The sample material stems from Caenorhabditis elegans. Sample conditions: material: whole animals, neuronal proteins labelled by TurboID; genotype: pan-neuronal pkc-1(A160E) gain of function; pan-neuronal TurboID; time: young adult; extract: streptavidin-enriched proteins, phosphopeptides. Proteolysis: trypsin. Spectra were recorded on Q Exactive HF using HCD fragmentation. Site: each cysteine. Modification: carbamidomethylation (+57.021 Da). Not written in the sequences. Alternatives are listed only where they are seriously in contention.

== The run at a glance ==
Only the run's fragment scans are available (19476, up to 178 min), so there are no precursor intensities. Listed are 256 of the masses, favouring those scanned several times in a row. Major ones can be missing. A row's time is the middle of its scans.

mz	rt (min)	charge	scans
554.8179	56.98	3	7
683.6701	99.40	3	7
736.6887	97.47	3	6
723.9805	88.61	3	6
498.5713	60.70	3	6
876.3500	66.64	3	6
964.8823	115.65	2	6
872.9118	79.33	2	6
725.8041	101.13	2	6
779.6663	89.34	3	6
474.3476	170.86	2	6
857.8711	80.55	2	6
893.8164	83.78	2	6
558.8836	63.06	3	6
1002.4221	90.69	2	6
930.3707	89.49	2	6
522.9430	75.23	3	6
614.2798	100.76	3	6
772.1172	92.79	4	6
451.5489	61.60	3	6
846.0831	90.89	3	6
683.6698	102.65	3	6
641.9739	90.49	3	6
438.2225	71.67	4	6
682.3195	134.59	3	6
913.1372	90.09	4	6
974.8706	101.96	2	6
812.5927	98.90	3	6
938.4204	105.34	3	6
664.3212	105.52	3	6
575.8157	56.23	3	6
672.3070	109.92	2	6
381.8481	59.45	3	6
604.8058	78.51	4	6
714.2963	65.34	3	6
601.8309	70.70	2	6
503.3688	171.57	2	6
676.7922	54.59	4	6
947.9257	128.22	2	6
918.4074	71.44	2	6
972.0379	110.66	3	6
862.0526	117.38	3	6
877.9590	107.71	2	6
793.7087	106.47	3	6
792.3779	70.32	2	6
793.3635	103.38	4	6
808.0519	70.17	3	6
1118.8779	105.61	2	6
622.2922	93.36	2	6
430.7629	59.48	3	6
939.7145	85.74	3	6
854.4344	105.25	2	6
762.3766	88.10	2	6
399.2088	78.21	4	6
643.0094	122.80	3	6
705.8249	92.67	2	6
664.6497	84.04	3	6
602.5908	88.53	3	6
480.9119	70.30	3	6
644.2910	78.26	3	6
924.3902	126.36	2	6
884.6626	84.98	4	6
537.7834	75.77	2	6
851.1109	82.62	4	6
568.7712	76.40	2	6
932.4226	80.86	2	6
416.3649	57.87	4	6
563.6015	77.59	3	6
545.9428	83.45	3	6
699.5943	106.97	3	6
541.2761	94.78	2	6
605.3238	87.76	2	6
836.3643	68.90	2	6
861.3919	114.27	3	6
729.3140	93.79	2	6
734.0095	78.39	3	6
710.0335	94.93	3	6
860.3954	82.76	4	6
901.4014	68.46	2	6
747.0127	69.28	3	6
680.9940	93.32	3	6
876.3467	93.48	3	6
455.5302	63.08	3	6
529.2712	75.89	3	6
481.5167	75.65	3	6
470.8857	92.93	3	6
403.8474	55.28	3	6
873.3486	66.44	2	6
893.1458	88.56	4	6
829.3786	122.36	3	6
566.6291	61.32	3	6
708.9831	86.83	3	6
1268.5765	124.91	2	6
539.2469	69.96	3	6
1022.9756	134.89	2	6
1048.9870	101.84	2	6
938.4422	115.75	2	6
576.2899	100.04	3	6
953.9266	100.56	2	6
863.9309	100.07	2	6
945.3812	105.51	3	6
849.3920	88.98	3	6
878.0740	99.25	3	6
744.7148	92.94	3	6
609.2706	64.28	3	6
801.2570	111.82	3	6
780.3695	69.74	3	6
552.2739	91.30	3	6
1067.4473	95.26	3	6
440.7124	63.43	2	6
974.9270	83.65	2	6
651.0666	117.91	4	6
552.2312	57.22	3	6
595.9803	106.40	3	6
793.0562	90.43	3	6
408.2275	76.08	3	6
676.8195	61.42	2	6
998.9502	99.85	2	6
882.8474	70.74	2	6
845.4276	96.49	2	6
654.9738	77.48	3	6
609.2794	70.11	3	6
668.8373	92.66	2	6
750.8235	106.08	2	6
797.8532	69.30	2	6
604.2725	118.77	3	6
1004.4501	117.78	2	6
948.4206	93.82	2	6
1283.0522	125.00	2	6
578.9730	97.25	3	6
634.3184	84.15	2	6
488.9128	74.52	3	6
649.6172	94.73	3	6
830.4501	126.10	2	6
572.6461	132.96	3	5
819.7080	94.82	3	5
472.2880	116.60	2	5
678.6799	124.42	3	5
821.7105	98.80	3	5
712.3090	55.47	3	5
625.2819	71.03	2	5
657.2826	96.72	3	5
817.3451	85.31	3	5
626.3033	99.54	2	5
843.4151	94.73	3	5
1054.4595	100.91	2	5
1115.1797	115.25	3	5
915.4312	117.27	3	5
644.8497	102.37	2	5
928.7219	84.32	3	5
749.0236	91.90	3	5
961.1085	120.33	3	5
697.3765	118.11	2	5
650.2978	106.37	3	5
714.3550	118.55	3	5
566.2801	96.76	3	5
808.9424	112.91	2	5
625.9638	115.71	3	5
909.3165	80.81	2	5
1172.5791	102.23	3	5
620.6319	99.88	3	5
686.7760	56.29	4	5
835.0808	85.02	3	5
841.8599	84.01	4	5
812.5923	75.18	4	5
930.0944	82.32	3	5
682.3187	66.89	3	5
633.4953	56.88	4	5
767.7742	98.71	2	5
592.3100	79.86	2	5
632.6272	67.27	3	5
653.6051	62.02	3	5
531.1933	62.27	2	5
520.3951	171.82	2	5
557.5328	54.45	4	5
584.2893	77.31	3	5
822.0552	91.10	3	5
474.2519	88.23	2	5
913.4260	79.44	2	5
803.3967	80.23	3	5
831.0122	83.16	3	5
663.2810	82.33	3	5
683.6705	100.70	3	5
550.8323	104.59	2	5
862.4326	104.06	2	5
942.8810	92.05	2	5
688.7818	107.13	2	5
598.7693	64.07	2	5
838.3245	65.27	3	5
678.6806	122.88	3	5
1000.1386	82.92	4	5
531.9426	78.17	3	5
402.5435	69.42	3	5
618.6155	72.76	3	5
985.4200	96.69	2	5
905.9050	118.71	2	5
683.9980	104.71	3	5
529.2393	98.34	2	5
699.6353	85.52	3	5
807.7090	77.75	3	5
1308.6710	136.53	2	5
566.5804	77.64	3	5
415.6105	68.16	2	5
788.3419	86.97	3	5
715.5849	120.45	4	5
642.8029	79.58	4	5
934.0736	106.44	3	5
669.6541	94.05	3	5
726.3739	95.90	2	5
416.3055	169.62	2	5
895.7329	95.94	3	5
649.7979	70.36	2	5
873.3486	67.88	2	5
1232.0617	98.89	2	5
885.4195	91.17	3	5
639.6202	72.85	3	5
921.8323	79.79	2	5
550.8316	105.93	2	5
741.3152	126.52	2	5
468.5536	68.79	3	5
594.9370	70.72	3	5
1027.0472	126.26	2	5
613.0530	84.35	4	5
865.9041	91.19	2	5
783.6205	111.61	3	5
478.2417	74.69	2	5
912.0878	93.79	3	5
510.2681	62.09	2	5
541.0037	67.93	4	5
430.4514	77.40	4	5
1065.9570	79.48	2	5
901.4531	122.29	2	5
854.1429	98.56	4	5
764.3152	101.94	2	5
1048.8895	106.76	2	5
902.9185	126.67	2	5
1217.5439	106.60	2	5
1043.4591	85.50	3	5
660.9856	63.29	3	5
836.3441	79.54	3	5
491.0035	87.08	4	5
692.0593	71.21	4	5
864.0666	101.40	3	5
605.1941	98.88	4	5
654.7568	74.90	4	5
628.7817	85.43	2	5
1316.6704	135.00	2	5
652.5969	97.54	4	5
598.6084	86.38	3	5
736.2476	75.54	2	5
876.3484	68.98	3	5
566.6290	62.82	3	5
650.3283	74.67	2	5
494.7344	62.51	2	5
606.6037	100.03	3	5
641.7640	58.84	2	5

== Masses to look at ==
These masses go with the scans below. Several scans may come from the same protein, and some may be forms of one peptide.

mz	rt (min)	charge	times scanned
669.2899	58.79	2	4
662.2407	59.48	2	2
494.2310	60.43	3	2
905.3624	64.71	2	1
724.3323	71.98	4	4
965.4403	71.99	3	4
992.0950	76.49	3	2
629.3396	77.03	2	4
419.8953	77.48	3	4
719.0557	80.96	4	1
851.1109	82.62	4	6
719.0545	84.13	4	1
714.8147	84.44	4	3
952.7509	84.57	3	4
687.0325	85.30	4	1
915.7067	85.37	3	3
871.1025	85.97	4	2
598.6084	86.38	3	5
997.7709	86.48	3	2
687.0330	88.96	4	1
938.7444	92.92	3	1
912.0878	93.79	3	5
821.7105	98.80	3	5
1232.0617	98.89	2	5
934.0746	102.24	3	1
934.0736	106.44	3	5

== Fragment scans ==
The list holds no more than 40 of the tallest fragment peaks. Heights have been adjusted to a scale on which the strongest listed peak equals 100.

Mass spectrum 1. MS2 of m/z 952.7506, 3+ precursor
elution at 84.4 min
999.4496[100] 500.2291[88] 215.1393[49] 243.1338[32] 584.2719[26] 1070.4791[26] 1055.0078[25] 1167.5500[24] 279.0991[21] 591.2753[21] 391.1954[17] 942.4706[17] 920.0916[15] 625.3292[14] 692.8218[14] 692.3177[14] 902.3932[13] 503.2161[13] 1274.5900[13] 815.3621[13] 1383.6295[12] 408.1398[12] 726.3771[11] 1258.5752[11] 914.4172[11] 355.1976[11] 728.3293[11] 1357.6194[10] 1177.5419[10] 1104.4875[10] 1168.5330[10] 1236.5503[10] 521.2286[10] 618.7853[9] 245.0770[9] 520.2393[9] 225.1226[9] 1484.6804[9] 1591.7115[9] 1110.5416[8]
Labelled peaks: [(391.1954, "y3"), (520.2393, "y4"), (591.2753, "y5"), (728.3293, "y6"), (815.3621, "y7"), (902.3932, "y8"), (999.4496, "y9"), (500.2291, "y9^2"), (1070.4791, "y10"), (1167.5500, "y11"), (584.2719, "y11^2"), (1168.5330, "y21^2"), (243.1338, "b2"), (521.2286, "b4"), (1274.5900, "b11"), (1236.5503, "y12-98"), (618.7853, "y12-98^2"), (1383.6295, "y13-98"), (692.3177, "y13-98^2"), (1484.6804, "y14-98"), (1055.0078, "y20-98^2"), (1258.5752, "y23-98^2"), (225.1226, "b2-18"), (503.2161, "b4-18"), (1357.6194, "b12-18"), (1591.7115, "b14-98"), (215.1393, "a2"), (920.0916, "parent-98^3"), (245.0770, "internal DE"), (279.0991, "internal YD"), (355.1976, "internal PEK"), (408.1398, "internal YDE"), (625.3292, "internal PEKGNV"), (692.8218, "y13-98^2 M+1")]
Match: ELYDEPEKGNVTFS[Phospho]PAPSSHAESER (prob. 0.99)
Protein: AO13 ankyrin (unc-44, Q17343)

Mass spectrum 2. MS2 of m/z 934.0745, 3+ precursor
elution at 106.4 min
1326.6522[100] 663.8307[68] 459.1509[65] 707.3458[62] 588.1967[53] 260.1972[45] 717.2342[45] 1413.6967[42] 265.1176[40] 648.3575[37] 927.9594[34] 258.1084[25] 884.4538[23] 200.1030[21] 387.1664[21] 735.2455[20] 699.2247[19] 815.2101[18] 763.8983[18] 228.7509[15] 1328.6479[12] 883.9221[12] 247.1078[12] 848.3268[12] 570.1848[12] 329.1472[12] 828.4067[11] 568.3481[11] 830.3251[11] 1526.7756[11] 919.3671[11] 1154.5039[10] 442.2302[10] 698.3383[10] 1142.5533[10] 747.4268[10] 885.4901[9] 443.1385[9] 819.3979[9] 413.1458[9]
Labelled peaks: [(260.1972, "y2"), (648.3575, "y6"), (747.4268, "y7"), (1142.5533, "y10"), (1326.6522, "y12"), (663.8307, "y12^2"), (1413.6967, "y13"), (707.3458, "y13^2"), (1526.7756, "y14"), (763.8983, "y14^2"), (828.4067, "y15^2"), (927.9594, "y17^2"), (698.3383, "y13-18^2"), (819.3979, "y15-18^2"), (883.9221, "y16-17^2"), (735.2455, "b6-98"), (815.2101, "b6-18"), (848.3268, "b7-98"), (919.3671, "b8-98"), (265.1176, "a2"), (200.1030, "internal AQ"), (258.1084, "internal QE"), (329.1472, "internal AQE"), (442.2302, "internal ELAQ")]
Match: EYS[Phospho]DEELAQELSPSEEHVSTAEIK (prob. 0.90)
Protein: AO13 ankyrin (unc-44, Q17343)

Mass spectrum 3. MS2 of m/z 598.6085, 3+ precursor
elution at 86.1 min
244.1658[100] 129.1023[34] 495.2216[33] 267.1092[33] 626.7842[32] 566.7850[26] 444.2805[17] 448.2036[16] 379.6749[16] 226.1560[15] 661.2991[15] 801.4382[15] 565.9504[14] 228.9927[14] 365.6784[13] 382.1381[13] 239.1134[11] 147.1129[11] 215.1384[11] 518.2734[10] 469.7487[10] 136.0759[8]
Labelled peaks: [(147.1129, "y1"), (244.1658, "y2"), (444.2805, "y4"), (801.4382, "y7"), (469.7487, "y8^2"), (518.2734, "y9^2"), (267.1092, "b2"), (382.1381, "b3"), (495.2216, "b4"), (129.1023, "y1-18"), (226.1560, "y2-18"), (661.2991, "b6-98"), (379.6749, "b7-98^2"), (448.2036, "b8-98^2"), (626.7842, "b11-98^2"), (239.1134, "a2"), (565.9504, "parent-98^3")]
Match: HEDIPS[Phospho]PHLEDVTPK (prob. 0.99)
Protein: AO13 ankyrin (unc-44, Q17343)

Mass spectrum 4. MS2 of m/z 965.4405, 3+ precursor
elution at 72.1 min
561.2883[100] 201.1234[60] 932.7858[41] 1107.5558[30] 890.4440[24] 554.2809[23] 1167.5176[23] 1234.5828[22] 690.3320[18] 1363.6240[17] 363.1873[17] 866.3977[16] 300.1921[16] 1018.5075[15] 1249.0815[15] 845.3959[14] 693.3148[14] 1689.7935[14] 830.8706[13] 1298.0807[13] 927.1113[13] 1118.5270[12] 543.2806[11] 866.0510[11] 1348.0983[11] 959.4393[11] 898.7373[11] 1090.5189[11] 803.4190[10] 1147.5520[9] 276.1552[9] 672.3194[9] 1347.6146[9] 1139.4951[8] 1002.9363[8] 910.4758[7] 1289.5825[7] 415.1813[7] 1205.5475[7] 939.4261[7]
Labelled peaks: [(276.1552, "y2"), (363.1873, "y3"), (561.2883, "y5"), (690.3320, "y6"), (803.4190, "y7"), (890.4440, "y8"), (1018.5075, "y9"), (1147.5520, "y10"), (1234.5828, "y11"), (1363.6240, "y12"), (1689.7935, "y15"), (845.3959, "y15^2"), (1139.4951, "y19^2"), (1347.6146, "y23^2"), (898.7373, "y23^3"), (201.1234, "b2"), (300.1921, "b3"), (910.4758, "b8"), (830.8706, "b14^2"), (1002.9363, "b17^2"), (1167.5176, "b20^2"), (543.2806, "y5-18"), (672.3194, "y6-18"), (1090.5189, "y19-98^2"), (1249.0815, "y22-98^2"), (1107.5558, "b10-98"), (554.2809, "b10-98^2"), (693.3148, "b12-18^2"), (1118.5270, "b20-98^2"), (932.7858, "parent-98^3"), (959.4393, "parent-18^3"), (415.1813, "internal EPTS")]
Match: SIVSTEHRQS[Phospho]PTQESEQSLEPTSEK (prob. 0.99)
Protein: AO13 ankyrin (unc-44, Q17343)

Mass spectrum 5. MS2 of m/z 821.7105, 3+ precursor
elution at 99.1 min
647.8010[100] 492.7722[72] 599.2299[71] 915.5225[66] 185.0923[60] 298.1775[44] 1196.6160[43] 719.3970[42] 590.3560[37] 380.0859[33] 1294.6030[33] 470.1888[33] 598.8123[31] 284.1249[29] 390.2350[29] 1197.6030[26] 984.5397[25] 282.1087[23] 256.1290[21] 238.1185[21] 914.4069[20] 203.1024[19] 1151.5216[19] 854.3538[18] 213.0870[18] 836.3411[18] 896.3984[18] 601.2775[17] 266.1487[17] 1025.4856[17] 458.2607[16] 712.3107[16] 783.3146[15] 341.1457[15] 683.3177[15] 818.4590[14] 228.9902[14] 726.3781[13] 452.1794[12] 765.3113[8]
Labelled peaks: [(390.2350, "y4"), (590.3560, "y6"), (719.3970, "y7"), (818.4590, "y8"), (915.5225, "y9"), (458.2607, "y9^2"), (1294.6030, "y12"), (647.8010, "y12^2"), (683.3177, "y13^2"), (203.1024, "b2"), (914.4069, "b9"), (984.5397, "y10-98"), (492.7722, "y10-98^2"), (1196.6160, "y12-98"), (598.8123, "y12-98^2"), (726.3781, "y15-98^2"), (1025.4856, "y21-98^2"), (185.0923, "b2-18"), (298.1775, "b3-18"), (896.3984, "b9-18"), (1151.5216, "b12-18"), (213.0870, "internal PD"), (238.1185, "internal PSA-18"), (256.1290, "internal PSA"), (284.1249, "internal PGE"), (341.1457, "internal PGEG"), (380.0859, "internal PDS[Phospho]"), (470.1888, "internal PGEGE"), (599.2299, "internal PGEGEE")]
Match: TTLPGEGEEPSAPDS[Phospho]PVESLGSVK (prob. 0.90)
Protein: AO13 ankyrin (unc-44, Q17343)

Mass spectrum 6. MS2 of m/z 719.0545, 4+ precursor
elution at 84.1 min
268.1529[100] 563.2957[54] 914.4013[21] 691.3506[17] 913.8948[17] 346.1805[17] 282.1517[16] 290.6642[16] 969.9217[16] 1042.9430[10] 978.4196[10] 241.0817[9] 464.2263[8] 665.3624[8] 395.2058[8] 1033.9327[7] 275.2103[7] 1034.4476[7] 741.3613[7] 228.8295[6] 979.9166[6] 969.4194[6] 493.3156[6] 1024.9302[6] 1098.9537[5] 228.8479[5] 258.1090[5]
Labelled peaks: [(275.2103, "y2"), (493.3156, "y4"), (665.3624, "y6"), (741.3613, "y13^2"), (913.8948, "y16^2"), (978.4196, "y17^2"), (1042.9430, "y18^2"), (395.2058, "b4"), (969.4194, "y17-18^2"), (969.9217, "y17-17^2"), (1033.9327, "y18-18^2"), (1034.4476, "y18-17^2"), (464.2263, "b5-98"), (563.2957, "b6-98"), (282.1517, "b6-98^2"), (691.3506, "b7-98"), (346.1805, "b7-98^2"), (258.1090, "internal QE"), (914.4013, "y16^2 M+1")]
Match: HSVAS[Phospho]VQEEDDDDDEKSELGDFAKK (prob. 0.75); alternatively HS[Phospho]VASVQEEDDDDDEKSELGDFAKK (prob. 0.15)
The fragments leave the site open.
Protein: AO13 ankyrin (unc-44, Q17343)

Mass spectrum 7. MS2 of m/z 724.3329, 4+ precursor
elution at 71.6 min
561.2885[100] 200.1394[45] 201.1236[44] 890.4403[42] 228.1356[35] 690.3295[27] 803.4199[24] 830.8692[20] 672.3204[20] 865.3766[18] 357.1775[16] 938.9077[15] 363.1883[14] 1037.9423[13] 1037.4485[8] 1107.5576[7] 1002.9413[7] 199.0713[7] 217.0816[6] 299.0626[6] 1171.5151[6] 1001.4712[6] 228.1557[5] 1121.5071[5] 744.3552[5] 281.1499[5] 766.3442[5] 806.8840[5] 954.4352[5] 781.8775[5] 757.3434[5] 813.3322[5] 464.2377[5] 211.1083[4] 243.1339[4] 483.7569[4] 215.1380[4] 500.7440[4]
Same neutral mass as scan 4, in a different charge state. Shared peaks include that scan's b2, b14^2, b17^2, y3, y5, y6, y7 and y8.
Labelled peaks: [(363.1883, "y3"), (464.2377, "y4"), (561.2885, "y5"), (281.1499, "y5^2"), (690.3295, "y6"), (803.4199, "y7"), (890.4403, "y8"), (201.1236, "b2"), (766.3442, "b13^2"), (830.8692, "b14^2"), (938.9077, "b16^2"), (1002.9413, "b17^2"), (672.3204, "y6-18"), (1001.4712, "y9-17"), (500.7440, "y9-18^2"), (1107.5576, "b10-98"), (757.3434, "b13-18^2"), (781.8775, "b14-98^2"), (865.3766, "b15-18^2"), (1037.4485, "b18-18^2"), (1037.9423, "b18-17^2"), (199.0713, "internal ES-18"), (215.1380, "internal LE-28"), (217.0816, "internal ES"), (243.1339, "internal LE")]
Match: SIVSTEHRQS[Phospho]PTQESEQSLEPTSEK (prob. 0.55); alternatively SIVS[Phospho]TEHRQSPTQESEQSLEPTSEK (prob. 0.20); alternatively SIVST[Phospho]EHRQSPTQESEQSLEPTSEK (prob. 0.10)
The fragments leave the site open.
Protein: AO13 ankyrin (unc-44, Q17343)

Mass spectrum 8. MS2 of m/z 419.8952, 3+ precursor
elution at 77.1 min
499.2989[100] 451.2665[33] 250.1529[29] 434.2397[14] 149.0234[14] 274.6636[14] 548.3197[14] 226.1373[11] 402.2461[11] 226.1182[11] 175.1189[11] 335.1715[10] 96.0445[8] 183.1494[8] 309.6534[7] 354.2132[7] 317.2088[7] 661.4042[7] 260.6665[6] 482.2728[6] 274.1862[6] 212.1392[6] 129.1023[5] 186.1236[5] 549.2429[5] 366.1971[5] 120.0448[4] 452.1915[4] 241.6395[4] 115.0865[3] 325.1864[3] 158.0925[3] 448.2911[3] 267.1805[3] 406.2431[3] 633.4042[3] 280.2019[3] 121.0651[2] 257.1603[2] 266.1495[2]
Labelled peaks: [(175.1189, "y1"), (274.1862, "y2"), (402.2461, "y3"), (499.2989, "y4"), (250.1529, "y4^2"), (186.1236, "b2"), (452.1915, "b4"), (549.2429, "b5"), (158.0925, "y1-17"), (257.1603, "y2-17"), (482.2728, "y4-17"), (241.6395, "y4-17^2"), (267.1805, "b3-18"), (354.2132, "b4-98"), (451.2665, "b5-98"), (226.1373, "b5-98^2"), (548.3197, "b6-98"), (274.6636, "b6-98^2"), (661.4042, "b7-98"), (226.1182, "internal PQ"), (325.1864, "internal PQV")]
Match: GKVS[Phospho]PPIPQVR (prob. 0.99)
Protein: AO13 ankyrin (unc-44, Q17343)

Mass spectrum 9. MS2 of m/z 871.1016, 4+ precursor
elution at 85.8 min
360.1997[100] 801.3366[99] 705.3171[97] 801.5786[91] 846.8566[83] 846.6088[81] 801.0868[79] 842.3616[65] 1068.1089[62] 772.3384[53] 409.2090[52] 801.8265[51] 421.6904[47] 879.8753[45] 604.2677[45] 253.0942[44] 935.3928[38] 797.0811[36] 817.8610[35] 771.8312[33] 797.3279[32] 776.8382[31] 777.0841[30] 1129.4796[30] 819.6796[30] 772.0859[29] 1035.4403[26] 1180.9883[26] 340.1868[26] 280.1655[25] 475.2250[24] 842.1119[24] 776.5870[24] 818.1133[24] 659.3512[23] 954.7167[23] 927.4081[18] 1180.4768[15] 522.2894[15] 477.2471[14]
Labelled peaks: [(360.1997, "y3"), (475.2250, "y4"), (604.2677, "y5"), (705.3171, "y6"), (842.3616, "y7"), (421.6904, "y7^2"), (1129.4796, "y10"), (771.8312, "y13^2"), (879.8753, "y15^2"), (1180.4768, "y20^2"), (819.6796, "y21^3"), (954.7167, "y24^3"), (1035.4403, "y26^3"), (935.3928, "y16-17^2"), (280.1655, "b3-98"), (409.2090, "b4-98"), (522.2894, "b5-98"), (659.3512, "b6-98"), (927.4081, "b8-98"), (253.0942, "a2"), (846.6088, "parent-98^4"), (340.1868, "internal IPE"), (477.2471, "internal PEIH"), (772.3384, "y13^2 M+1"), (846.8566, "parent-98^4 M+1"), (1180.9883, "y20^2 M+1")]
Match: S[Phospho]IPEIHTS[Phospho]PSEEQQSEHFESAEHTEDQGR (prob. 0.80); alternatively S[Phospho]IPEIHT[Phospho]SPSEEQQSEHFESAEHTEDQGR (prob. 0.15)
The fragments leave the site open.
Protein: AO13 ankyrin (unc-44, Q17343)

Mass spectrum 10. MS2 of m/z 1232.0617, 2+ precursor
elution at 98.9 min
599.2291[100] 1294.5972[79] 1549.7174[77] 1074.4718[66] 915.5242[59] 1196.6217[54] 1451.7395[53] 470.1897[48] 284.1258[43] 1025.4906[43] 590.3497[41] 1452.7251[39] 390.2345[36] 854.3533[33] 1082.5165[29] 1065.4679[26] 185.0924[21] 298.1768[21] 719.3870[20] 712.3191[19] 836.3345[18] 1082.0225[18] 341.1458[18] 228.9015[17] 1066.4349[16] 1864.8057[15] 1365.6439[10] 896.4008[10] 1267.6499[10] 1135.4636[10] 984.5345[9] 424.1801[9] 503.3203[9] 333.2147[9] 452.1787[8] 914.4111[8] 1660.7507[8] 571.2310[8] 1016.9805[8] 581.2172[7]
Same neutral mass as scan 5, at another charge and at about the same time. Shared peaks include that scan's b9, y4, y6, y7, y9 and y12.
Labelled peaks: [(333.2147, "y3"), (390.2345, "y4"), (503.3203, "y5"), (590.3497, "y6"), (719.3870, "y7"), (915.5242, "y9"), (1082.5165, "y10"), (1294.5972, "y12"), (1365.6439, "y13"), (1549.7174, "y15"), (1864.8057, "y18"), (1074.4718, "y21^2"), (914.4111, "b9"), (984.5345, "y10-98"), (1196.6217, "y12-98"), (1267.6499, "y13-98"), (1451.7395, "y15-98"), (1660.7507, "y16-18"), (1025.4906, "y21-98^2"), (1082.0225, "y22-98^2"), (185.0924, "b2-18"), (298.1768, "b3-18"), (896.4008, "b9-18"), (284.1258, "internal PGE"), (341.1458, "internal PGEG"), (470.1897, "internal PGEGE"), (599.2291, "internal PGEGEE")]
Match: TTLPGEGEEPSAPDS[Phospho]PVESLGSVK (prob. 0.99)
Protein: AO13 ankyrin (unc-44, Q17343)

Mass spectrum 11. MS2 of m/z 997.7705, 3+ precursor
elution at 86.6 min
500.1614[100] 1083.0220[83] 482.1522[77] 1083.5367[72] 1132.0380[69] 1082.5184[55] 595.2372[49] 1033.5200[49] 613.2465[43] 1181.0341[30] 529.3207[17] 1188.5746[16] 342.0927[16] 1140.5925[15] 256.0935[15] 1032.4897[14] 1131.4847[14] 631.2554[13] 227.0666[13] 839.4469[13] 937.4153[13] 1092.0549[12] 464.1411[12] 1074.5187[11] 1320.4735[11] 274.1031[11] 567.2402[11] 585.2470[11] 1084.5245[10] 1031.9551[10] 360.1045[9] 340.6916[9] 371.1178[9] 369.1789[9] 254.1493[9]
Labelled peaks: [(529.3207, "y4"), (937.4153, "y8"), (1320.4735, "y11"), (1131.4847, "y20^2"), (1181.0341, "y21^2"), (360.1045, "b3"), (631.2554, "b6"), (839.4469, "y8-98"), (1082.5184, "y20-98^2"), (1132.0380, "y21-98^2"), (1188.5746, "y22-98^2"), (227.0666, "b2-18"), (342.0927, "b3-18"), (500.1614, "b5-18"), (613.2465, "b6-18"), (256.0935, "internal DGT-18"), (274.1031, "internal DGT"), (1083.0220, "y20-98^2 M+1")]
Match: EDDGTIVTTTVTTSHISES[Phospho]PSGS[Phospho]PTRR (prob. 0.45); alternatively EDDGTIVTTTVTTSHIS[Phospho]ESPSGS[Phospho]PTRR (prob. 0.05); alternatively EDDGTIVTTTVTTS[Phospho]HISESPSGS[Phospho]PTRR (prob. 0.05); alternatively EDDGTIVTTTVTTSHISES[Phospho]PS[Phospho]GSPTRR (prob. 0.05)
The fragments leave the site open.
Protein: AO13 ankyrin (unc-44, Q17343), if the peptide is right

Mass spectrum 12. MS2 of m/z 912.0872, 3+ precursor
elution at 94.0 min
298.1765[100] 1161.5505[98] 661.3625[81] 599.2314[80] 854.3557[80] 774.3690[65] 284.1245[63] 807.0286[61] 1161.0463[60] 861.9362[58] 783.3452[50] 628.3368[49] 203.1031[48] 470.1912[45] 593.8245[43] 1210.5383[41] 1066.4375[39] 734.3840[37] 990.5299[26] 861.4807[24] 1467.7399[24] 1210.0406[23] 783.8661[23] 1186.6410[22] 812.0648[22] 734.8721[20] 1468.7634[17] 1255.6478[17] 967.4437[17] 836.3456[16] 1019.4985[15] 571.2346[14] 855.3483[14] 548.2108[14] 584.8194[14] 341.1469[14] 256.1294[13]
Against scan 5, the neutral mass is about 271.13 Da heavier. Shared peaks include that scan's b2. Shifted by that mass, divided by the ion's charge: scan 5's y4 to 661.3625 (y6 here), y6 to 861.4807 (y8 here), y7 to 990.5299 (y9 here), y9 to 1186.6410 (y11 here), y9^2 to 593.8245 (y11^2 here).
Labelled peaks: [(661.3625, "y6"), (861.4807, "y8"), (990.5299, "y9"), (1186.6410, "y11"), (593.8245, "y11^2"), (1210.0406, "y23^2"), (807.0286, "y23^3"), (203.1031, "b2"), (584.8194, "y11-18^2"), (1255.6478, "y12-98"), (628.3368, "y12-98^2"), (1467.7399, "y14-98"), (734.3840, "y14-98^2"), (774.3690, "y14-18^2"), (861.9362, "y17-98^2"), (1019.4985, "y20-98^2"), (1161.0463, "y23-98^2"), (298.1765, "b3-18"), (256.1294, "internal PSA"), (284.1245, "internal PGE"), (341.1469, "internal PGEG"), (470.1912, "internal PGEGE"), (599.2314, "internal PGEGEE"), (1161.5505, "y23-98^2 M+1"), (1210.5383, "y23^2 M+1")]
Match: TTLPGEGEEPSAPDS[Phospho]PVESLGSVKDR (prob. 0.90)
Protein: AO13 ankyrin (unc-44, Q17343)

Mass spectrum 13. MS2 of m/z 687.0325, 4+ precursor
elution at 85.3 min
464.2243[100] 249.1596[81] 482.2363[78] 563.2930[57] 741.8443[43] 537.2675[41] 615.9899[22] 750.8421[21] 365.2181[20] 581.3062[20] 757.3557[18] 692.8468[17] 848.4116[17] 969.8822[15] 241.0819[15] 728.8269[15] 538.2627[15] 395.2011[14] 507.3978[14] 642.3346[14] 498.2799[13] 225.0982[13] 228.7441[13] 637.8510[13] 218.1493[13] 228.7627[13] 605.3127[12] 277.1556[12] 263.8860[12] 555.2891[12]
Labelled peaks: [(218.1493, "y2"), (365.2181, "y3"), (537.2675, "y5"), (225.0982, "b2"), (395.2011, "b4"), (482.2363, "b5"), (581.3062, "b6"), (848.4116, "y8-98"), (969.8822, "y17-98^2"), (464.2243, "b5-18"), (563.2930, "b6-18")]
Match: HSVASVQEEDDDDDEKS[Phospho]ELGDFAK (prob. 0.90)
Protein: AO13 ankyrin (unc-44, Q17343)

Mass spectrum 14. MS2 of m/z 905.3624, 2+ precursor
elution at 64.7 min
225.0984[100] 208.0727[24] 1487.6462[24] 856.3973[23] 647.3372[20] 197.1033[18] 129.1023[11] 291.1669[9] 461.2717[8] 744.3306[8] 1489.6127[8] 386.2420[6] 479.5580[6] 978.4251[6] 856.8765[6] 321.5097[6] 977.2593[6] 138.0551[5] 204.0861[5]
Labelled peaks: [(291.1669, "y3"), (461.2717, "y5"), (647.3372, "y7"), (225.0984, "b2"), (129.1023, "y1-18"), (386.2420, "y4-18"), (1487.6462, "y15-98"), (744.3306, "y15-98^2"), (197.1033, "a2")]
Match: SHPDS[Phospho]VEESDGEGLGSK (prob. 0.70); alternatively SHPDSVEES[Phospho]DGEGLGSK (prob. 0.20)
The fragments leave the site open.
Protein: AO13 ankyrin (unc-44, Q17343)

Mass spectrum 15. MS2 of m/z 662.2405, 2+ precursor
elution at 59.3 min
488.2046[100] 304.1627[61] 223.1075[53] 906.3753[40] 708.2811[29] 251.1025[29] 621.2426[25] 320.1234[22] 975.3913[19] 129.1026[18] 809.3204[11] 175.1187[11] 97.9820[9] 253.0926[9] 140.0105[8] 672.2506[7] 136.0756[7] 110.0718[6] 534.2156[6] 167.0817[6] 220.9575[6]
Labelled peaks: [(175.1187, "y1"), (304.1627, "y2"), (534.2156, "y4"), (621.2426, "y5"), (708.2811, "y6"), (809.3204, "y7"), (906.3753, "y8"), (251.1025, "b2"), (975.3913, "y9-98"), (488.2046, "y9-98^2"), (320.1234, "b3-98"), (223.1075, "a2"), (136.0756, "Y immonium")]
Match: SYS[Phospho]PTSSDDER (prob. 0.99)
Protein: AO13 ankyrin (unc-44, Q17343)

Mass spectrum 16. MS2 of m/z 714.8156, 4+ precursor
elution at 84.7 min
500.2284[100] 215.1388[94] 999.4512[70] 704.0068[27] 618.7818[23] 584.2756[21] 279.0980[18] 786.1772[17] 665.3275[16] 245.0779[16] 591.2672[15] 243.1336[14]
The same neutral mass as scan 1, in a different charge state and at about the same time. Shared peaks include scan 1's b2, y5, y9, y9^2 and y11^2.
Labelled peaks: [(591.2672, "y5"), (999.4512, "y9"), (500.2284, "y9^2"), (584.2756, "y11^2"), (243.1336, "b2"), (618.7818, "y12-98^2"), (215.1388, "a2"), (245.0779, "internal DE"), (279.0980, "internal YD")]
Match: ELYDEPEKGNVTFS[Phospho]PAPSSHAESER (prob. 0.55)
Protein: AO13 ankyrin (unc-44, Q17343), if the peptide is right

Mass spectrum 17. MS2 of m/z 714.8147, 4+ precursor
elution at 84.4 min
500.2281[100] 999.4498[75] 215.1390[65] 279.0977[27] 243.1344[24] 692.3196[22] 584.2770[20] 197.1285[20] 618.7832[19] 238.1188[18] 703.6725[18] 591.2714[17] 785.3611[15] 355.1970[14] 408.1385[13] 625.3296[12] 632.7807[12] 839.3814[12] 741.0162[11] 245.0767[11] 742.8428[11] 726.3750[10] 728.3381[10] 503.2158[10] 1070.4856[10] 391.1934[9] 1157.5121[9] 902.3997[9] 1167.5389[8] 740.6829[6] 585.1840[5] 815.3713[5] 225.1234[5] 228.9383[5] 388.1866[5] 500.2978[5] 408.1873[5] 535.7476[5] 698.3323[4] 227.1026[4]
Same neutral mass as scan 1, in a different charge state and at about the same time. Recurring here: that scan's y6, y7, y8, y9, y9^2, y10, y11 and y11^2.
Labelled peaks: [(391.1934, "y3"), (591.2714, "y5"), (728.3381, "y6"), (815.3713, "y7"), (408.1873, "y7^2"), (902.3997, "y8"), (999.4498, "y9"), (500.2281, "y9^2"), (1070.4856, "y10"), (535.7476, "y10^2"), (1167.5389, "y11"), (584.2770, "y11^2"), (243.1344, "b2"), (618.7832, "y12-98^2"), (692.3196, "y13-98^2"), (742.8428, "y14-98^2"), (225.1234, "b2-18"), (388.1866, "b3-18"), (503.2158, "b4-18"), (1157.5121, "b10-18"), (215.1390, "a2"), (227.1026, "internal EP"), (245.0767, "internal DE"), (279.0977, "internal YD"), (355.1970, "internal PEK"), (408.1385, "internal YDE"), (625.3296, "internal PEKGNV")]
Match: ELYDEPEKGNVTFS[Phospho]PAPSSHAESER (prob. 0.99)
Protein: AO13 ankyrin (unc-44, Q17343)

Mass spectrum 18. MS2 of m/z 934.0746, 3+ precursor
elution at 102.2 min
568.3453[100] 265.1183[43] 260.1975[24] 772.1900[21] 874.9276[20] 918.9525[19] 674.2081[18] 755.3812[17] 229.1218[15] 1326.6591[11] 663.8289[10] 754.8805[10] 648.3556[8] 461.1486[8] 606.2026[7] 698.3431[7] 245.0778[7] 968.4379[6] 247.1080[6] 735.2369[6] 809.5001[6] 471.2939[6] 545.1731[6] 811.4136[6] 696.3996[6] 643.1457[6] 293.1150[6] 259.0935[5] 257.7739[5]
The same precursor as scan 2, but 4 min earlier. A modification may sit on another residue here, which would move the fragments between the two sites. The peaks in common include that scan's y2, y6, y12 and y12^2.
Labelled peaks: [(260.1975, "y2"), (648.3556, "y6"), (1326.6591, "y12"), (663.8289, "y12^2"), (293.1150, "b2"), (698.3431, "y13-98^2"), (754.8805, "y14-98^2"), (918.9525, "y17-98^2"), (606.2026, "b5-18"), (735.2369, "b6-18"), (265.1183, "a2"), (755.3812, "y14-98^2 M+1")]
Match: EYSDEELAQELS[Phospho]PSEEHVSTAEIK (prob. 0.90)
Protein: AO13 ankyrin (unc-44, Q17343)

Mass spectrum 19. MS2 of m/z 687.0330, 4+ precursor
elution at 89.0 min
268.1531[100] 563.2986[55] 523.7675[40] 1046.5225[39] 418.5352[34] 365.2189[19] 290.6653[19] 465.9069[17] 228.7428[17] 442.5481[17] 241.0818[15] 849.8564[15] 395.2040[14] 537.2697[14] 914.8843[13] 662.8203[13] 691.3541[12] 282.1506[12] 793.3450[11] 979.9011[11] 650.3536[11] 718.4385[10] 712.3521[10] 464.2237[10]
The same precursor as scan 13, but 4 min later. A modification may sit on another residue here, which would move the fragments between the two sites. The peaks in common include scan 13's b4, y3 and y5.
Labelled peaks: [(365.2189, "y3"), (537.2697, "y5"), (650.3536, "y6"), (849.8564, "y15^2"), (395.2040, "b4"), (464.2237, "b5-98"), (563.2986, "b6-98"), (282.1506, "b6-98^2"), (691.3541, "b7-98")]
Match: HSVAS[Phospho]VQEEDDDDDEKSELGDFAK (prob. 0.80); alternatively HS[Phospho]VASVQEEDDDDDEKSELGDFAK (prob. 0.10)
The fragments leave the site open.
Protein: AO13 ankyrin (unc-44, Q17343)

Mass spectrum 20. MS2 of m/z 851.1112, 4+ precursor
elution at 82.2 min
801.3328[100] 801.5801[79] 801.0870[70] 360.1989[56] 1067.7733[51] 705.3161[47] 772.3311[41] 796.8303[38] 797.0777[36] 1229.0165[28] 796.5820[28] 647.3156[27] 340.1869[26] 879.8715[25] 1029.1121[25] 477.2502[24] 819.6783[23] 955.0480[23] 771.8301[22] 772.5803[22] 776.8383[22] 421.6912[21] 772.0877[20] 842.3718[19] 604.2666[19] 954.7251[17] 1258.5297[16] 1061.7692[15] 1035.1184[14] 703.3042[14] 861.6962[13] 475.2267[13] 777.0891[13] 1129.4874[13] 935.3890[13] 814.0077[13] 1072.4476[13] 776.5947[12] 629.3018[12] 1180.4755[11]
Labelled peaks: [(360.1989, "y3"), (475.2267, "y4"), (604.2666, "y5"), (705.3161, "y6"), (842.3718, "y7"), (421.6912, "y7^2"), (703.3042, "y12^2"), (771.8301, "y13^2"), (879.8715, "y15^2"), (1229.0165, "y21^2"), (819.6783, "y21^3"), (954.7251, "y24^3"), (1067.7733, "y27^3"), (1129.4874, "b10"), (1258.5297, "b11"), (1072.4476, "b18^2"), (1180.4755, "b20^2"), (935.3890, "y16-17^2"), (340.1869, "internal IPE"), (772.3311, "y13^2 M+1")]
Match: SIPEIHTS[Phospho]PSEEQQSEHFESAEHTEDQGR (prob. 0.55); alternatively S[Phospho]IPEIHTSPSEEQQSEHFESAEHTEDQGR (prob. 0.35); alternatively SIPEIHT[Phospho]SPSEEQQSEHFESAEHTEDQGR (prob. 0.05)
The fragments leave the site open.
Protein: AO13 ankyrin (unc-44, Q17343)

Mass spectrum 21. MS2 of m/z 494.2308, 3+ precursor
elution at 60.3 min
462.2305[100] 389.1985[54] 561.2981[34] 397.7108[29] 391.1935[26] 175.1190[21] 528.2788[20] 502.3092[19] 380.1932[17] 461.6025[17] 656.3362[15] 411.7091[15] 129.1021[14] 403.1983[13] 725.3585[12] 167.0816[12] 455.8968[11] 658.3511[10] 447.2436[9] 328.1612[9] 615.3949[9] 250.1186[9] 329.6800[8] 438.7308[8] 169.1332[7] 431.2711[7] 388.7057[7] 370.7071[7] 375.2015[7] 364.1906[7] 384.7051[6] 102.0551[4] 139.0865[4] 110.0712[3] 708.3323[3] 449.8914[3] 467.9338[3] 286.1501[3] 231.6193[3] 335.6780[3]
Labelled peaks: [(175.1190, "y1"), (391.1935, "y3"), (462.2305, "y4"), (231.6193, "y4^2"), (561.2981, "y5"), (658.3511, "y6"), (329.6800, "y6^2"), (286.1501, "b2"), (528.2788, "b4"), (656.3362, "b5"), (364.1906, "y7-98^2"), (725.3585, "b6-98"), (411.7091, "b7-98^2"), (102.0551, "a1")]
Match: ERIEQS[Phospho]PVASER (prob. 0.99)
Protein: AO13 ankyrin (unc-44, Q17343)

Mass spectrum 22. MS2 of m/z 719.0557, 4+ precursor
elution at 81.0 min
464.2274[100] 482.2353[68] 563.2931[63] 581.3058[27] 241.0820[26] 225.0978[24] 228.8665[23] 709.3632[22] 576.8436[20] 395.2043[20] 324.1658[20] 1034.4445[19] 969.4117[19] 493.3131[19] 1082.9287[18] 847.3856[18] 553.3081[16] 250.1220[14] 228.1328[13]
Relative to scan 13, this peptide measures about 128.09 Da heavier. The peaks in common include that scan's b2, b4, b5 and b6. Moved by the same mass: scan 13's y3 to 493.3131 (y4 here).
Labelled peaks: [(493.3131, "y4"), (1082.9287, "y18^2"), (225.0978, "b2"), (324.1658, "b3"), (395.2043, "b4"), (482.2353, "b5"), (581.3058, "b6"), (709.3632, "b7"), (847.3856, "y15-98^2"), (969.4117, "y17-98^2"), (464.2274, "b5-18"), (563.2931, "b6-18"), (553.3081, "a6"), (228.1328, "internal VQ")]
Match: HSVASVQEEDDDDDEKS[Phospho]ELGDFAKK (prob. 0.90)
Protein: AO13 ankyrin (unc-44, Q17343)

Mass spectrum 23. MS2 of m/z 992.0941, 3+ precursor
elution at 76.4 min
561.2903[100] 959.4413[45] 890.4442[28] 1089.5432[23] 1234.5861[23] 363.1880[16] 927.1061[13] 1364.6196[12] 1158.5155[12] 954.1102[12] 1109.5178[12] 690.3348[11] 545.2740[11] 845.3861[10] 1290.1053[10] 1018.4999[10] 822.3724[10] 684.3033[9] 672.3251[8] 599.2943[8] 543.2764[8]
Labelled peaks: [(363.1880, "y3"), (561.2903, "y5"), (690.3348, "y6"), (890.4442, "y8"), (1018.4999, "y9"), (1234.5861, "y11"), (845.3861, "y15^2"), (543.2764, "y5-18"), (672.3251, "y6-18"), (599.2943, "b6-98"), (1158.5155, "b20-98^2"), (959.4413, "parent-98^3")]
Match: SIVS[Phospho]TEHRQS[Phospho]PTQESEQSLEPTSEK (prob. 0.25); alternatively S[Phospho]IVSTEHRQS[Phospho]PTQESEQSLEPTSEK (prob. 0.25); alternatively SIVST[Phospho]EHRQS[Phospho]PTQESEQSLEPTSEK (prob. 0.15); alternatively SIVSTEHRQS[Phospho]PT[Phospho]QESEQSLEPTSEK (prob. 0.05)
The fragments leave the site open.
Protein: AO13 ankyrin (unc-44, Q17343), if the peptide is right

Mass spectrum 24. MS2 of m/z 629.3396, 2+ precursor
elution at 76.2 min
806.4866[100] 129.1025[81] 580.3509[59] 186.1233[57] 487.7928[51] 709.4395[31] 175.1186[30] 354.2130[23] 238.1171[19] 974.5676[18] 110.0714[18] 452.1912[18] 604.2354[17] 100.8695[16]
Same neutral mass as scan 8, at another charge. The peaks in common include that scan's b2, b4 and y1.
Labelled peaks: [(175.1186, "y1"), (709.4395, "y6"), (806.4866, "y7"), (186.1233, "b2"), (452.1912, "b4"), (974.5676, "y9-98"), (487.7928, "y9-98^2"), (354.2130, "b4-98"), (580.3509, "parent-98^2")]
Match: GKVS[Phospho]PPIPQVR (prob. 0.90)
Protein: AO13 ankyrin (unc-44, Q17343)

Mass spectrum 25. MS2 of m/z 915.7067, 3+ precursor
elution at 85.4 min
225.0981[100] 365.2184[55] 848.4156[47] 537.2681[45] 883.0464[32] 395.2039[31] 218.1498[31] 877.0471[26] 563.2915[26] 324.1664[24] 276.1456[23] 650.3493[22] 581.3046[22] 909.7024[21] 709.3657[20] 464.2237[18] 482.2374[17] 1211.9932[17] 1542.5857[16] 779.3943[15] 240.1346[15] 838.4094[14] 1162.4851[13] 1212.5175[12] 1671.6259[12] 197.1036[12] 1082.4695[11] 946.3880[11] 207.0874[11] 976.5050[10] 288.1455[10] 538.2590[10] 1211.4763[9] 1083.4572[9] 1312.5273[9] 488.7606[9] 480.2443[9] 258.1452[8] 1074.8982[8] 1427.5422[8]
Same neutral mass as scan 13, at another charge and at about the same time. Recurring here: scan 13's b2, b4, b5, b6, y2, y3 and y5.
Labelled peaks: [(218.1498, "y2"), (365.2184, "y3"), (480.2443, "y4"), (537.2681, "y5"), (650.3493, "y6"), (779.3943, "y7"), (946.3880, "y8"), (1211.4763, "y21^2"), (225.0981, "b2"), (324.1664, "b3"), (395.2039, "b4"), (482.2374, "b5"), (581.3046, "b6"), (709.3657, "b7"), (838.4094, "b8"), (1082.4695, "b10"), (1312.5273, "b12"), (1427.5422, "b13"), (1542.5857, "b14"), (1671.6259, "b15"), (848.4156, "y8-98"), (976.5050, "y9-98"), (488.7606, "y9-98^2"), (1083.4572, "y19-98^2"), (1162.4851, "y21-98^2"), (207.0874, "b2-18"), (464.2237, "b5-18"), (563.2915, "b6-18"), (197.1036, "a2"), (883.0464, "parent-98^3"), (909.7024, "parent-18^3"), (240.1346, "internal EK-18"), (258.1452, "internal EK")]
Match: HSVASVQEEDDDDDEKS[Phospho]ELGDFAK (prob. 0.99)
Protein: AO13 ankyrin (unc-44, Q17343)

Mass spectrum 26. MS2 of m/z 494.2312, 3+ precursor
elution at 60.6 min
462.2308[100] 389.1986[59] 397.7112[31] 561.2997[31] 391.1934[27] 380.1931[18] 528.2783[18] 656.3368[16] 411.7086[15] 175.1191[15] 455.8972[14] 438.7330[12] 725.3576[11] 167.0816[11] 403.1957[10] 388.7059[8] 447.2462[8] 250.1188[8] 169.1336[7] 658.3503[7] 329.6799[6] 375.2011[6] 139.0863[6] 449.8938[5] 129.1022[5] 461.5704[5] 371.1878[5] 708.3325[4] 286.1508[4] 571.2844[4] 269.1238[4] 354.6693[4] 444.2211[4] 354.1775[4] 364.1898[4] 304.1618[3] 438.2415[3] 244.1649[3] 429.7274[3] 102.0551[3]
The same precursor as scan 21 and at about the same time. Recurring here: that scan's b4, b5, y1, y3, y4, y5, y6 and y6^2.
Labelled peaks: [(175.1191, "y1"), (304.1618, "y2"), (391.1934, "y3"), (462.2308, "y4"), (561.2997, "y5"), (658.3503, "y6"), (329.6799, "y6^2"), (286.1508, "b2"), (528.2783, "b4"), (656.3368, "b5"), (444.2211, "y4-18"), (364.1898, "y7-98^2"), (269.1238, "b2-17"), (725.3576, "b6-98"), (411.7086, "b7-98^2"), (102.0551, "a1"), (461.5704, "parent-98^3")]
Match: ERIEQS[Phospho]PVASER (prob. 0.99)
Protein: AO13 ankyrin (unc-44, Q17343)

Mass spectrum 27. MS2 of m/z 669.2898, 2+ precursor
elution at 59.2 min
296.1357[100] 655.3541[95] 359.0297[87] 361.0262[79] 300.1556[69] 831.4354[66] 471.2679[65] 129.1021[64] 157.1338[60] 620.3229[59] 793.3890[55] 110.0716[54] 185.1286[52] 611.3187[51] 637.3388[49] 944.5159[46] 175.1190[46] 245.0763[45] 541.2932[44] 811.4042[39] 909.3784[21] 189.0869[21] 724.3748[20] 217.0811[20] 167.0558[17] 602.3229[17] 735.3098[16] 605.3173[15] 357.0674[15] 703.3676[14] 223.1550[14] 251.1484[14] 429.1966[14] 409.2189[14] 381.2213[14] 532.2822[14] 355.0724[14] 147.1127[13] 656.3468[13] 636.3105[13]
Labelled peaks: [(175.1190, "y1"), (471.2679, "y4"), (655.3541, "y6"), (909.3784, "y8"), (185.1286, "b2"), (300.1556, "b3"), (429.1966, "b4"), (637.3388, "y6-18"), (724.3748, "y7-98"), (811.4042, "y8-98"), (157.1338, "a2")]
Match: LADESS[Phospho]PSPAQR (prob. 0.50); alternatively LADESSPS[Phospho]PAQR (prob. 0.45)
The fragments leave the site open.
Protein: AO13 ankyrin (unc-44, Q17343)

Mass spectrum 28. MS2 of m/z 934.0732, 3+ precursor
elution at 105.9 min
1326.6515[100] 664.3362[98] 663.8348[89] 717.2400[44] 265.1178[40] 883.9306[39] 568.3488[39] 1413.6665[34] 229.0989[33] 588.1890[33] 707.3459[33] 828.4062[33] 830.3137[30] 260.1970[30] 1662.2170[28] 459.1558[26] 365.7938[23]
Labelled peaks: [(260.1970, "y2"), (1326.6515, "y12"), (663.8348, "y12^2"), (1413.6665, "y13"), (707.3459, "y13^2"), (828.4062, "y15^2"), (883.9306, "y16-17^2"), (265.1178, "a2"), (664.3362, "y12^2 M+1")]
Match: EYS[Phospho]DEELAQELSPSEEHVSTAEIK (prob. 0.40); alternatively EY[Phospho]SDEELAQELSPSEEHVSTAEIK (prob. 0.20)
The fragments leave the site open.
Protein: AO13 ankyrin (unc-44, Q17343), if the peptide is right

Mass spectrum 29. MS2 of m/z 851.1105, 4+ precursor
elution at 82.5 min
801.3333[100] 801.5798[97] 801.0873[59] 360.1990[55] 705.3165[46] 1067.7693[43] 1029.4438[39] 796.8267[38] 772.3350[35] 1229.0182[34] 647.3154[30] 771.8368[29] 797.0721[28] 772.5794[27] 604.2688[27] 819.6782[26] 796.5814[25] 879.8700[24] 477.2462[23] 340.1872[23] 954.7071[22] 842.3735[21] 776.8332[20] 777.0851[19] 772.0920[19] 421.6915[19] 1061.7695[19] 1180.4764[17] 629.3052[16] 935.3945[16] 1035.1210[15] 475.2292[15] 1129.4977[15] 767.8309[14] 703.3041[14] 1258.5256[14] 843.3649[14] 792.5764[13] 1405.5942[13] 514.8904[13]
Labelled peaks: [(360.1990, "y3"), (475.2292, "y4"), (604.2688, "y5"), (705.3165, "y6"), (842.3735, "y7"), (421.6915, "y7^2"), (1405.5942, "y12"), (703.3041, "y12^2"), (771.8368, "y13^2"), (514.8904, "y13^3"), (879.8700, "y15^2"), (1229.0182, "y21^2"), (819.6782, "y21^3"), (954.7071, "y24^3"), (1067.7693, "y27^3"), (801.0873, "y27^4"), (1129.4977, "b10"), (1258.5256, "b11"), (1180.4764, "b20^2"), (935.3945, "y16-17^2"), (340.1872, "internal IPE"), (477.2462, "internal PEIH"), (772.3350, "y13^2 M+1"), (801.3333, "y27^4 M+1"), (801.5798, "y27^4 M+2")]
Match: SIPEIHTS[Phospho]PSEEQQSEHFESAEHTEDQGR (prob. 0.60); alternatively S[Phospho]IPEIHTSPSEEQQSEHFESAEHTEDQGR (prob. 0.30); alternatively SIPEIHT[Phospho]SPSEEQQSEHFESAEHTEDQGR (prob. 0.10)
The fragments leave the site open.
Protein: AO13 ankyrin (unc-44, Q17343)

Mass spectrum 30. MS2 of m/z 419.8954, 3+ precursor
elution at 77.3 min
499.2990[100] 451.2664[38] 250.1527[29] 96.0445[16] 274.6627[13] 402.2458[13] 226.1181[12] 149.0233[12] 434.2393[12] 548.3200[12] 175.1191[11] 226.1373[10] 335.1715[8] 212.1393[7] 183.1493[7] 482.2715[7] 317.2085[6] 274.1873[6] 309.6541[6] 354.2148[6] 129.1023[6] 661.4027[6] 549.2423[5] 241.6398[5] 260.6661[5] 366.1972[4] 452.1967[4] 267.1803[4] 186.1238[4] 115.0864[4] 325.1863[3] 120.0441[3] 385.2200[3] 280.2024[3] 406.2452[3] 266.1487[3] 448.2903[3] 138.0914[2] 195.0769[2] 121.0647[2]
Same precursor as scan 8 and at about the same time. Recurring here: scan 8's b2, b5, y1, y2, y3, y4 and y4^2.
Labelled peaks: [(175.1191, "y1"), (274.1873, "y2"), (402.2458, "y3"), (499.2990, "y4"), (250.1527, "y4^2"), (186.1238, "b2"), (549.2423, "b5"), (385.2200, "y3-17"), (482.2715, "y4-17"), (241.6398, "y4-17^2"), (267.1803, "b3-18"), (354.2148, "b4-98"), (451.2664, "b5-98"), (226.1373, "b5-98^2"), (548.3200, "b6-98"), (274.6627, "b6-98^2"), (661.4027, "b7-98"), (226.1181, "internal PQ"), (325.1863, "internal PQV")]
Match: GKVS[Phospho]PPIPQVR (prob. 0.99)
Protein: AO13 ankyrin (unc-44, Q17343)

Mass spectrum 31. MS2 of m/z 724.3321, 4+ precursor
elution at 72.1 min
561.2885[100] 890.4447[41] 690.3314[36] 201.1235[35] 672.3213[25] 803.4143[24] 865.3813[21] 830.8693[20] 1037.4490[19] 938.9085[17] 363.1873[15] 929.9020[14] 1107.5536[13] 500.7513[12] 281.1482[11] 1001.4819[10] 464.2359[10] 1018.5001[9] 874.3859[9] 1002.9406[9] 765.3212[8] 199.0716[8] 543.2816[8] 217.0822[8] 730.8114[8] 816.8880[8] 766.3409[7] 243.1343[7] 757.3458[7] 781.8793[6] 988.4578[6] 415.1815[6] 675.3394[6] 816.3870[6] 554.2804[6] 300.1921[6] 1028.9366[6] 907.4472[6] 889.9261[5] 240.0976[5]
The same neutral mass as scan 4, in a different charge state and at about the same time. Shared peaks include that scan's b14^2, b17^2, y3, y5, y6, y7, y8 and y9.
Labelled peaks: [(363.1873, "y3"), (464.2359, "y4"), (561.2885, "y5"), (281.1482, "y5^2"), (690.3314, "y6"), (803.4143, "y7"), (890.4447, "y8"), (1018.5001, "y9"), (201.1235, "b2"), (300.1921, "b3"), (830.8693, "b14^2"), (874.3859, "b15^2"), (938.9085, "b16^2"), (1002.9406, "b17^2"), (543.2816, "y5-18"), (672.3213, "y6-18"), (1001.4819, "y9-17"), (500.7513, "y9-18^2"), (1107.5536, "b10-98"), (554.2804, "b10-98^2"), (757.3458, "b13-18^2"), (781.8793, "b14-98^2"), (865.3813, "b15-18^2"), (889.9261, "b16-98^2"), (929.9020, "b16-18^2"), (1037.4490, "b18-18^2"), (199.0716, "internal ES-18"), (217.0822, "internal ES"), (243.1343, "internal LE"), (415.1815, "internal EPTS")]
Match: SIVSTEHRQS[Phospho]PTQESEQSLEPTSEK (prob. 0.65); alternatively SIVS[Phospho]TEHRQSPTQESEQSLEPTSEK (prob. 0.20); alternatively SIVST[Phospho]EHRQSPTQESEQSLEPTSEK (prob. 0.15)
The fragments leave the site open.
Protein: AO13 ankyrin (unc-44, Q17343)

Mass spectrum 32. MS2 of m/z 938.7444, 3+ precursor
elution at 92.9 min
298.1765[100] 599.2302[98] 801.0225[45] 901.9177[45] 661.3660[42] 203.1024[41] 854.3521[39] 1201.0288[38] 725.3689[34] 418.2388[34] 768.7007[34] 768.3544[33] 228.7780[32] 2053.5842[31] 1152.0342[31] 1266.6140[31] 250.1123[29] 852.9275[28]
Labelled peaks: [(418.2388, "y3"), (661.3660, "y6"), (1266.6140, "y11"), (203.1024, "b2"), (901.9177, "y17-98^2"), (1201.0288, "y23-98^2"), (298.1765, "b3-18"), (599.2302, "internal PGEGEE")]
Match: TTLPGEGEEPSAPDS[Phospho]PVES[Phospho]LGSVKDR (prob. 0.45); alternatively TTLPGEGEEPS[Phospho]APDSPVES[Phospho]LGSVKDR (prob. 0.10)
The fragments leave the site open.
Protein: AO13 ankyrin (unc-44, Q17343), if the peptide is right

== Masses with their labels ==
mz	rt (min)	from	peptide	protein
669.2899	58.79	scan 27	LADESS[Phospho]PSPAQR (site uncertain)	unc-44
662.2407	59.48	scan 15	SYS[Phospho]PTSSDDER	unc-44
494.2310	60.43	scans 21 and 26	ERIEQS[Phospho]PVASER	unc-44
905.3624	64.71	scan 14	SHPDS[Phospho]VEESDGEGLGSK (site uncertain)	unc-44
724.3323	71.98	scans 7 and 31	SIVSTEHRQS[Phospho]PTQESEQSLEPTSEK (site uncertain)	unc-44
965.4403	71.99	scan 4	SIVSTEHRQS[Phospho]PTQESEQSLEPTSEK	unc-44
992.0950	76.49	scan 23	SIVS[Phospho]TEHRQS[Phospho]PTQESEQSLEPTSEK (only a guess)	unc-44, if the peptide is right
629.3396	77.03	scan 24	GKVS[Phospho]PPIPQVR	unc-44
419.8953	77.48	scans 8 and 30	GKVS[Phospho]PPIPQVR	unc-44
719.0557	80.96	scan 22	HSVASVQEEDDDDDEKS[Phospho]ELGDFAKK	unc-44
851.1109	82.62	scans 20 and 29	SIPEIHTS[Phospho]PSEEQQSEHFESAEHTEDQGR (site uncertain)	unc-44
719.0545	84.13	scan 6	HSVAS[Phospho]VQEEDDDDDEKSELGDFAKK (site uncertain)	unc-44
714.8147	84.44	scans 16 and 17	ELYDEPEKGNVTFS[Phospho]PAPSSHAESER	unc-44
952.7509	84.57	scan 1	ELYDEPEKGNVTFS[Phospho]PAPSSHAESER	unc-44
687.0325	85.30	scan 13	HSVASVQEEDDDDDEKS[Phospho]ELGDFAK	unc-44
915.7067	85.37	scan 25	HSVASVQEEDDDDDEKS[Phospho]ELGDFAK	unc-44
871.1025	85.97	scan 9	S[Phospho]IPEIHTS[Phospho]PSEEQQSEHFESAEHTEDQGR (site uncertain)	unc-44
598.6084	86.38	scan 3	HEDIPS[Phospho]PHLEDVTPK	unc-44
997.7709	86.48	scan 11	EDDGTIVTTTVTTSHISES[Phospho]PSGS[Phospho]PTRR (only a guess)	unc-44, if the peptide is right
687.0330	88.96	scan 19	HSVAS[Phospho]VQEEDDDDDEKSELGDFAK (site uncertain)	unc-44
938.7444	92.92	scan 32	TTLPGEGEEPSAPDS[Phospho]PVES[Phospho]LGSVKDR (only a guess)	unc-44, if the peptide is right
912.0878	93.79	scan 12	TTLPGEGEEPSAPDS[Phospho]PVESLGSVKDR	unc-44
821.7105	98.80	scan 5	TTLPGEGEEPSAPDS[Phospho]PVESLGSVK	unc-44
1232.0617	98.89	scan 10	TTLPGEGEEPSAPDS[Phospho]PVESLGSVK	unc-44
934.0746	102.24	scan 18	EYSDEELAQELS[Phospho]PSEEHVSTAEIK	unc-44
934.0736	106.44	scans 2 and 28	EYS[Phospho]DEELAQELSPSEEHVSTAEIK	unc-44

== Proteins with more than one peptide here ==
- Scans 1, 2, 3, 4, 5, 6, 7, 8, 9, 10, 12, 13, 14, 15, 17, 18, 19, 20, 21, 22, 24, 25, 26, 27, 29, 30 and 31: 14 peptides of AO13 ankyrin (unc-44, Q17343). These scans cover residues 1732-1743, 1859-1884, 1944-1972, 2059-2082, 2086-2096, 2101-2111, 2204-2228, 2286-2300, 2455-2491, 2622-2646 and 2703-2719 of its 6994 residues. Scans 11, 16, 23, 28 and 32 may belong here too.